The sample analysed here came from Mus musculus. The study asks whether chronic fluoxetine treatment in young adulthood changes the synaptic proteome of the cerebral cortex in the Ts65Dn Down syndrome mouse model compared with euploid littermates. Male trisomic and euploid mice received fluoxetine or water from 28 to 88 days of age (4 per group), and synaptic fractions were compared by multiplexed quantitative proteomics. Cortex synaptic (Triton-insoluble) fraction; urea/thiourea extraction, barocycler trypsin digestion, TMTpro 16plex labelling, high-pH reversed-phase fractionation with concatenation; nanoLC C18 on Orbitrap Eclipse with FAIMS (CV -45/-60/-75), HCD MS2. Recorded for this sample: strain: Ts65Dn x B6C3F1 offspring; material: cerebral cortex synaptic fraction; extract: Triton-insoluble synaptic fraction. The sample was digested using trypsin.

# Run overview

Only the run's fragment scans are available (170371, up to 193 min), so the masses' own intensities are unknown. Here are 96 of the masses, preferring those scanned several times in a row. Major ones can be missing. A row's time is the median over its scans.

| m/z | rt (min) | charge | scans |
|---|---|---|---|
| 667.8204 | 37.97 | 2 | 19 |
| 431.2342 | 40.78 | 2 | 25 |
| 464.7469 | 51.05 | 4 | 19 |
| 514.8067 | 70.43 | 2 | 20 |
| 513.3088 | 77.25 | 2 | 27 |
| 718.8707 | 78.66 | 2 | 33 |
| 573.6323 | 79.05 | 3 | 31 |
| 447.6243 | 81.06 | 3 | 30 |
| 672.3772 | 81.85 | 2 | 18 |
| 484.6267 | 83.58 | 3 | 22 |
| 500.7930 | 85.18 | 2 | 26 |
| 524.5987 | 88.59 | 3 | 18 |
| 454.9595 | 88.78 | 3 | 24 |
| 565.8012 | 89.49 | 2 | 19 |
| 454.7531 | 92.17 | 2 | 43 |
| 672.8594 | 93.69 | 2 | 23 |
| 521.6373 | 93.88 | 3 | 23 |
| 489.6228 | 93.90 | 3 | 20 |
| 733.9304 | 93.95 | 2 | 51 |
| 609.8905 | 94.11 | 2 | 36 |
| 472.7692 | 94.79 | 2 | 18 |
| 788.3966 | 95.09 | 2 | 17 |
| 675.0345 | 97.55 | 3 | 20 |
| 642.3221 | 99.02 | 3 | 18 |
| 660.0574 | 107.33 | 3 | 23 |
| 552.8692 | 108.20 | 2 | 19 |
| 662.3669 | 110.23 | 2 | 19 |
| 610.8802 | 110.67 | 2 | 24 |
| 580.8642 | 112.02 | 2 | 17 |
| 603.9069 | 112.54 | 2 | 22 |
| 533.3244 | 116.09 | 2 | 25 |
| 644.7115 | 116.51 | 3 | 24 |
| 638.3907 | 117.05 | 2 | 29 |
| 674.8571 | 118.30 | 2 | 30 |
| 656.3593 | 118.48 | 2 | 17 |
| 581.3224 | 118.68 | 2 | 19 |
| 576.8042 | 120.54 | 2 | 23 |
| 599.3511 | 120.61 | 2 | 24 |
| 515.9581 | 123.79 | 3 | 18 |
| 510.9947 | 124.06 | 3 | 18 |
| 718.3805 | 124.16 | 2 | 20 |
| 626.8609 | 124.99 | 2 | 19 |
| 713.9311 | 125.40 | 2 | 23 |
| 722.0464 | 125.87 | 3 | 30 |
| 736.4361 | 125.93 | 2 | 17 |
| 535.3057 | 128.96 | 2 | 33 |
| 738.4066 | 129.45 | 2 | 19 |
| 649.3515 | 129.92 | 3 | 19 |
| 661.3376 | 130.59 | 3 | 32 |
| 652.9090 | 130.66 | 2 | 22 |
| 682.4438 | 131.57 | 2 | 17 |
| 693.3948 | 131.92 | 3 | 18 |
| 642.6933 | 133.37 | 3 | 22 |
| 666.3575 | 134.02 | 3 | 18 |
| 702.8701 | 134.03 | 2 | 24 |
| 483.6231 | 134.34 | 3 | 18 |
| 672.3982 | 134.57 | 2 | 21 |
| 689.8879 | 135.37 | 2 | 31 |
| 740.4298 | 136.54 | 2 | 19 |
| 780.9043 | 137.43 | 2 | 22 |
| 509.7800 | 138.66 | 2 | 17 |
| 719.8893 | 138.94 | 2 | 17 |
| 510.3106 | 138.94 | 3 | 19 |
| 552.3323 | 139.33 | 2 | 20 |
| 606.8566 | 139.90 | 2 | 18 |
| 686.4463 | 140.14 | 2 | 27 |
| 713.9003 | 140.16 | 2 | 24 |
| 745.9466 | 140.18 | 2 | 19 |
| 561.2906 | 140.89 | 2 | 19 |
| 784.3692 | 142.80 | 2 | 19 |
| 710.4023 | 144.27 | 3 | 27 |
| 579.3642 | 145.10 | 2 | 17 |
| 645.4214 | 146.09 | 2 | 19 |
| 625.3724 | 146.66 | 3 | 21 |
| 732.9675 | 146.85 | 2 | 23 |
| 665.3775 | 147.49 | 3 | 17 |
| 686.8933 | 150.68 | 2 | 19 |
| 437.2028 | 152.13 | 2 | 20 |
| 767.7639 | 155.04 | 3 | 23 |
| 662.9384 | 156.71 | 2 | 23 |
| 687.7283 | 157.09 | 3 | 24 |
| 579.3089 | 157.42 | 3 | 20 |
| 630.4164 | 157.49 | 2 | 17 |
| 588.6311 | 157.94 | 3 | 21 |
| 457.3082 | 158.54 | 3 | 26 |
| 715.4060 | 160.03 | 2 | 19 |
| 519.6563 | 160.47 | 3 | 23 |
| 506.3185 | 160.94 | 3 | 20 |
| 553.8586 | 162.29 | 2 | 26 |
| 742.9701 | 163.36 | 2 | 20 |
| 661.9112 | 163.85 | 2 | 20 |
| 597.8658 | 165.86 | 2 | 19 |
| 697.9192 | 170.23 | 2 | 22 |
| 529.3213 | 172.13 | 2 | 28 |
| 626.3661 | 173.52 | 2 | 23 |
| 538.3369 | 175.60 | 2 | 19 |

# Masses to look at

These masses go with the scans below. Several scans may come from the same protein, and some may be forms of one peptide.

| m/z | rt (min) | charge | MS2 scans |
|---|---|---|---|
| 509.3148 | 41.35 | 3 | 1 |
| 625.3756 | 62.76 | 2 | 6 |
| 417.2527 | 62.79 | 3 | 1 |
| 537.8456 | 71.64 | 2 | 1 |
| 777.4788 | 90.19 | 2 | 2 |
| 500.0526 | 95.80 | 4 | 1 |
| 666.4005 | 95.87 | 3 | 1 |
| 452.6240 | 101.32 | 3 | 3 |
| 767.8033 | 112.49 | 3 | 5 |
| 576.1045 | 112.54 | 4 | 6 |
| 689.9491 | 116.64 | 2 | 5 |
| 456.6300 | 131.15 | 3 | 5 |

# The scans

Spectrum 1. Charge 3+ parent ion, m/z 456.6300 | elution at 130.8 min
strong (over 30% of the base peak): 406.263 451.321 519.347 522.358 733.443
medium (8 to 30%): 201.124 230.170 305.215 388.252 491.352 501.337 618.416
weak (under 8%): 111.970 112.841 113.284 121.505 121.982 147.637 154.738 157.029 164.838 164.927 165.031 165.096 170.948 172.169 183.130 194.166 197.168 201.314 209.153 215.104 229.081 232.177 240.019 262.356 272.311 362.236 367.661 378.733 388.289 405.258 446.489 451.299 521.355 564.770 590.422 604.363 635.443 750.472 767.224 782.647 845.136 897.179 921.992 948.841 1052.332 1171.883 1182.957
Assigned peaks: y1 = 451.321, y2 = 522.358, y3 = 635.443, y4 = 750.472, b1 = 406.263, b2 = 519.347, b3 = 618.416, b4 = 733.443, b2-18 = 501.337, a2 = 491.352, a3 = 590.422, VD internal = 215.104, tag ion = 305.215
ID: [TMTpro]-TLVDIAK[TMTpro]
Confidence: 95%
Protein: T-complex protein 1 subunit eta (Cct7, P80313) (or a close relative)

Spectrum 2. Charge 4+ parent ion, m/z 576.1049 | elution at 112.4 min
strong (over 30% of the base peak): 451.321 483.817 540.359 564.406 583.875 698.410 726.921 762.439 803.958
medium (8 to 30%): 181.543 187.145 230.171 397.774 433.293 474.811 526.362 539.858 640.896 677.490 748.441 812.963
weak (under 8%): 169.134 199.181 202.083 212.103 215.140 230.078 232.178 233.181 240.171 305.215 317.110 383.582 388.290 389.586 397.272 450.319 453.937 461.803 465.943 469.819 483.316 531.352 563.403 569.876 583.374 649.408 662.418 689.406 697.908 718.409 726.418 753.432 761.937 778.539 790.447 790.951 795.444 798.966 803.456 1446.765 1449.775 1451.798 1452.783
Assigned peaks: y1 = 451.321, y2 = 564.406, y3 = 677.490, y4 = 778.539, b2(2+) = 397.774, b3(2+) = 433.293, b4(2+) = 483.817, b5(2+) = 540.359, b6(2+) = 583.875, b7(2+) = 640.896, b8(2+) = 698.410, b9(2+) = 726.921, b10(2+) = 762.439, b11(2+) = 812.963, b4-18(2+) = 474.811, b5-18(2+) = 531.352, b8-18(2+) = 689.406, b9-17(2+) = 718.409, b10-18(2+) = 753.432, b11-18(2+) = 803.958, TI-28 internal = 187.145, SN internal = 202.083, TI internal = 215.140, ND internal = 230.078, SND internal = 317.110, tag ion = 305.215
ID: [TMTpro]-GK[TMTpro]ATISNDGATILK[TMTpro]
Confidence: 99%
Protein: T-complex protein 1 subunit eta (Cct7, P80313)

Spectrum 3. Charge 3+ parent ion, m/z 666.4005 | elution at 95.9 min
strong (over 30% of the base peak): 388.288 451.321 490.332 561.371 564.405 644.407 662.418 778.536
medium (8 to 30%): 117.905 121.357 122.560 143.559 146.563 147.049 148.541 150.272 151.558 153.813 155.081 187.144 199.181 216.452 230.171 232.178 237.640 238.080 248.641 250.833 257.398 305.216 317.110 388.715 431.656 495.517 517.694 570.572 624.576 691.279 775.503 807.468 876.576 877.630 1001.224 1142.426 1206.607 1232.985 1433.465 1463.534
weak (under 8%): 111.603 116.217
Against scan 2, the neutral mass is about 304.21 Da lighter. The peaks in common include scan 2's y1, y2 and y4.
Assigned peaks: y1 = 451.321, y2 = 564.405, y4 = 778.536, b2 = 490.332, b3 = 561.371, b4 = 662.418, b5 = 775.503, b4-18 = 644.407, SND internal = 317.110, tag ion = 305.216
ID: GK[TMTpro]ATISNDGATILK[TMTpro]
Confidence: 99%
Protein: T-complex protein 1 subunit eta (Cct7, P80313)

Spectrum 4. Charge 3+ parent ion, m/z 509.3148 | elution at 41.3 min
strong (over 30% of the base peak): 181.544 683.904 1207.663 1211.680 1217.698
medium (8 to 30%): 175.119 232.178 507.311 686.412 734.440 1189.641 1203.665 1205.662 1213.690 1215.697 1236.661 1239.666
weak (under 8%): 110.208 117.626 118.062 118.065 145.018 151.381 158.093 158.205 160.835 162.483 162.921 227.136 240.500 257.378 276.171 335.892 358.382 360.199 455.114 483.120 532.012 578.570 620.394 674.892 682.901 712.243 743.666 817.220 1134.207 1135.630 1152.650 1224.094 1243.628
Assigned peaks: y1 = 175.119, y3 = 360.199, b2 = 507.311, b3 = 620.394, b4 = 734.440, y1-17 = 158.093
ID: [TMTpro]-TTINK[TMTpro]NAR
Confidence: 90%
Protein: Large ribosomal subunit protein eL28 (Rpl28, P41105)

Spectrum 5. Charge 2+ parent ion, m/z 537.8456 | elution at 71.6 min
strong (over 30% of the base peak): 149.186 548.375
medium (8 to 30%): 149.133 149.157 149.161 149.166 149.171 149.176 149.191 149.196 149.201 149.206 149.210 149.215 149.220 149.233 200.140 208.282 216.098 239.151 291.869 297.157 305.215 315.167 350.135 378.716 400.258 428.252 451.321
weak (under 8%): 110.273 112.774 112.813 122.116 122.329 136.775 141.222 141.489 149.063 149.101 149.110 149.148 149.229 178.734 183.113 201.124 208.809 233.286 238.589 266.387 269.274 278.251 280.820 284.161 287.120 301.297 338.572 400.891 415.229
Assigned peaks: y1 = 451.321, y2 = 548.375, b2 = 201.124, b3 = 315.167, b4 = 428.252, b2-18 = 183.113, b3-18 = 297.157, a4 = 400.258, tag ion = 305.215
ID: VTNIVPK[TMTpro]
Confidence: 95%
Protein: Dolichyl-diphosphooligosaccharide--protein glycosyltransferase subunit STT3B (Stt3b, Q3TDQ1)

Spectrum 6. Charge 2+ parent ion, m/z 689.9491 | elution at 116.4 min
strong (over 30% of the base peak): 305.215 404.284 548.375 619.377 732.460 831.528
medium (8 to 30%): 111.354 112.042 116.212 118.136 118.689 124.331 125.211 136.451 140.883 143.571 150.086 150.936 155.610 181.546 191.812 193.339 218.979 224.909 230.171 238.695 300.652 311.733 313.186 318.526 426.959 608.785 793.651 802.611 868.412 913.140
Against scan 5, this peptide measures about 304.21 Da heavier. Recurring here: scan 5's y2. Shifted by that mass: scan 5's b3 to 619.377, b4 to 732.460.
Assigned peaks: y2 = 548.375, b1 = 404.284, b3 = 619.377, b4 = 732.460, b5 = 831.528, tag ion = 305.215
ID: [TMTpro]-VTNIVPK[TMTpro]
Confidence: 80%
Next best: none of these, probability 20%
Protein: Dolichyl-diphosphooligosaccharide--protein glycosyltransferase subunit STT3B (Stt3b, Q3TDQ1), if the peptide is right

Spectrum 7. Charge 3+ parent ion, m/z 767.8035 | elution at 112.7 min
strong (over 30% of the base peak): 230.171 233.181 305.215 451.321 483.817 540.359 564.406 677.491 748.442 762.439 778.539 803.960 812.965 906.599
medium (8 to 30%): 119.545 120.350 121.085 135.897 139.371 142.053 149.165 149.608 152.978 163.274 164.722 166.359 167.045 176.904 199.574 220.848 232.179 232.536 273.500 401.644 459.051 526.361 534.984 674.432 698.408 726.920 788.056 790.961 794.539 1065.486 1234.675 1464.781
Same neutral mass as scan 2, at another charge and at about the same time. Shared peaks include that scan's b8(2+), b9(2+), b10(2+), b11(2+), y1, y2, y3 and y4.
Assigned peaks: y1 = 451.321, y2 = 564.406, y3 = 677.491, y4 = 778.539, y6 = 906.599, b2 = 794.539, b4(2+) = 483.817, b5(2+) = 540.359, b8(2+) = 698.408, b9(2+) = 726.920, b10(2+) = 762.439, b11(2+) = 812.965, b11-18(2+) = 803.960, tag ion = 305.215
ID: [TMTpro]-GK[TMTpro]ATISNDGATILK[TMTpro]
Confidence: 99%
Protein: T-complex protein 1 subunit eta (Cct7, P80313)

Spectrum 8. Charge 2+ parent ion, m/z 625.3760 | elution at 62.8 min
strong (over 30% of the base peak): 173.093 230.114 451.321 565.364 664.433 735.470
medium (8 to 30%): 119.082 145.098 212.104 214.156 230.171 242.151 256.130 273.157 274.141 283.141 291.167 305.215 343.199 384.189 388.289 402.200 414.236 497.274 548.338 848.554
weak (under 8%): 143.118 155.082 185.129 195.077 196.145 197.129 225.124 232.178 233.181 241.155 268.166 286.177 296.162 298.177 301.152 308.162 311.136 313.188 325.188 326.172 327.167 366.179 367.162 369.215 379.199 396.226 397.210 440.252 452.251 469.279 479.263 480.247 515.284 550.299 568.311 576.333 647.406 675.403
Assigned peaks: y1 = 451.321, y2 = 565.364, y3 = 664.433, y4 = 735.470, y5 = 848.554, b2 = 173.093, b3 = 274.141, b4 = 402.200, b5 = 515.284, y2-17 = 548.338, y3-17 = 647.406, b2-18 = 155.082, b3-18 = 256.130, b4-18 = 384.189, b5-18 = 497.274, b6-18 = 568.311, a2 = 145.098, LA internal = 185.129, TQ-18 internal = 212.104, QL-28 internal = 214.156, TQ internal = 230.114, QL internal = 242.151, ATQ-18 internal = 283.141, ATQ internal = 301.152, QLA internal = 313.188, TQL-18 internal = 325.188, TQL internal = 343.199, ATQL internal = 414.236, tag ion = 305.215
ID: TATQLAVNK[TMTpro]
Confidence: 99%
Protein: T-complex protein 1 subunit eta (Cct7, P80313)

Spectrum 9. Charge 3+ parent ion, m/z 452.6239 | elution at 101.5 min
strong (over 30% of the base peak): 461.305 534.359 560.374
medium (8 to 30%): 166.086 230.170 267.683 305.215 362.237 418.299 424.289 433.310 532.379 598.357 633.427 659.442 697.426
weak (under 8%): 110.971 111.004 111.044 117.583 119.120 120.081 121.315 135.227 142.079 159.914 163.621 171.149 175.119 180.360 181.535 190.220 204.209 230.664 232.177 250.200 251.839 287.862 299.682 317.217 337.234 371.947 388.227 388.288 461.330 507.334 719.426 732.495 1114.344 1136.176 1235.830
Assigned peaks: y2 = 598.357, y2(2+) = 299.682, y3 = 697.426, b1 = 362.237, b2 = 461.305, b3 = 560.374, b4 = 659.442, y2-64 = 534.359, y2-64(2+) = 267.683, y3-64 = 633.427, y4-64 = 732.495, a2 = 433.310, a3 = 532.379, tag ion = 305.215
ID: [TMTpro]-GVVVVM[Oxidation]K[TMTpro]
Confidence: 95%
Protein: Large ribosomal subunit protein eL28 (Rpl28, P41105)

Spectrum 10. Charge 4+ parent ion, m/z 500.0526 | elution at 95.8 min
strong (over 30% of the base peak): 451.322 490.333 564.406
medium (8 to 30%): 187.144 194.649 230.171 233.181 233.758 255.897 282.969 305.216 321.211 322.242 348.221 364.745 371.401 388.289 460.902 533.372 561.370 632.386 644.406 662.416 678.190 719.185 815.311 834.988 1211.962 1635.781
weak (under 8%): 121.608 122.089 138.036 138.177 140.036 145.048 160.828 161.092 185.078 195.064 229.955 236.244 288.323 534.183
The same neutral mass as scan 3, at another charge and at about the same time. Shared peaks include scan 3's b2, b3, b4, y1 and y2.
Assigned peaks: y1 = 451.322, y2 = 564.406, b2 = 490.333, b3 = 561.370, b4 = 662.416, b4-18 = 644.406, a3 = 533.372, tag ion = 305.216
ID: GK[TMTpro]ATISNDGATILK[TMTpro]
Confidence: 90%
Protein: T-complex protein 1 subunit eta (Cct7, P80313)

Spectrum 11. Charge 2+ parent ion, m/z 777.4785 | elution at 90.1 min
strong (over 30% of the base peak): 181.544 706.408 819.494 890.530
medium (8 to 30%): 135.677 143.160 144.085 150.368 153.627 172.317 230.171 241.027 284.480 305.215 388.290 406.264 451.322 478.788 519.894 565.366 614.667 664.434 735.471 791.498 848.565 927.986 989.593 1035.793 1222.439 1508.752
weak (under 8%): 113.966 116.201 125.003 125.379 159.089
Compared with scan 8, the neutral mass is about 304.21 Da heavier. Recurring here: scan 8's y1, y2, y3 and y4. Moved by the same mass: that scan's b4 to 706.408, b5 to 819.494.
Assigned peaks: y1 = 451.322, y2 = 565.366, y3 = 664.434, y4 = 735.471, b1 = 406.264, b4 = 706.408, b5 = 819.494, b6 = 890.530, b7 = 989.593, a5 = 791.498, tag ion = 305.215
ID: [TMTpro]-TATQLAVNK[TMTpro]
Confidence: 99%
Protein: T-complex protein 1 subunit eta (Cct7, P80313)

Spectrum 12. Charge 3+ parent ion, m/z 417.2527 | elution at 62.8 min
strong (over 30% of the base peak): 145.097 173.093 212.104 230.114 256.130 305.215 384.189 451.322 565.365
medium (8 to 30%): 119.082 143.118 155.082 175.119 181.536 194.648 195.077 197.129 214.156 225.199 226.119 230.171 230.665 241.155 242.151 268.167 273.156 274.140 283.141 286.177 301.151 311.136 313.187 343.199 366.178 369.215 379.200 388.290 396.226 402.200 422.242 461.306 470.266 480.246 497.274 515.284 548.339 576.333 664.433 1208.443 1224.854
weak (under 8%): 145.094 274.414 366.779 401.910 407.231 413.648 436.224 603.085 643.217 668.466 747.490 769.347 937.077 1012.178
Same neutral mass as scan 8, at another charge and at about the same time. Shared peaks include scan 8's b2, b3, b4, b5, y1, y2 and y3.
Assigned peaks: y1 = 451.322, y2 = 565.365, y3 = 664.433, b2 = 173.093, b3 = 274.140, b4 = 402.200, b5 = 515.284, y2-17 = 548.339, b2-18 = 155.082, b3-18 = 256.130, b4-18 = 384.189, b5-18 = 497.274, a2 = 145.097, ATQ-18 internal = 283.141, ATQ internal = 301.151, QLA internal = 313.187, TQL internal = 343.199, tag ion = 305.215
ID: TATQLAVNK[TMTpro]
Confidence: 99%
Protein: T-complex protein 1 subunit eta (Cct7, P80313)

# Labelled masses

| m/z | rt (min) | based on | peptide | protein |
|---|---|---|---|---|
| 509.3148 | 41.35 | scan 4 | [TMTpro]-TTINK[TMTpro]NAR | Rpl28 |
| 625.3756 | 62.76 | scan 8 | TATQLAVNK[TMTpro] | Cct7 |
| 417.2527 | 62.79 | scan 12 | TATQLAVNK[TMTpro] | Cct7 |
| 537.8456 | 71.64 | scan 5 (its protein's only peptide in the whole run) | VTNIVPK[TMTpro] | Stt3b (rests on one peptide) |
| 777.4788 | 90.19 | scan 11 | [TMTpro]-TATQLAVNK[TMTpro] | Cct7 |
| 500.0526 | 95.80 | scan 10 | GK[TMTpro]ATISNDGATILK[TMTpro] | Cct7 |
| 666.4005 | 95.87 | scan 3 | GK[TMTpro]ATISNDGATILK[TMTpro] | Cct7 |
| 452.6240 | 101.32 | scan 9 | [TMTpro]-GVVVVM[Oxidation]K[TMTpro] | Rpl28 |
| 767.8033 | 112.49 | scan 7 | [TMTpro]-GK[TMTpro]ATISNDGATILK[TMTpro] | Cct7 |
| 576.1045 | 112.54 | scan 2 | [TMTpro]-GK[TMTpro]ATISNDGATILK[TMTpro] | Cct7 |
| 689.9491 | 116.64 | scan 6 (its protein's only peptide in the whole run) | [TMTpro]-VTNIVPK[TMTpro] (uncertain) | Stt3b, if the peptide is right (rests on one peptide) |
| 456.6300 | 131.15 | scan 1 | [TMTpro]-TLVDIAK[TMTpro] | Cct7 (or a close relative) |

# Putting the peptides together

- Scans 1, 2, 3, 7, 8, 10, 11 and 12: 3 peptides of T-complex protein 1 subunit eta (Cct7, P80313). These scans cover residues 54-67, 78-84 and 127-135 of its 544 residues. 1 of the peptides could also come from a close relative.
- Scans 4 and 9: 2 peptides of Large ribosomal subunit protein eL28 (Rpl28, P41105). These scans cover residues 59-65 and 80-87 of its 137 residues.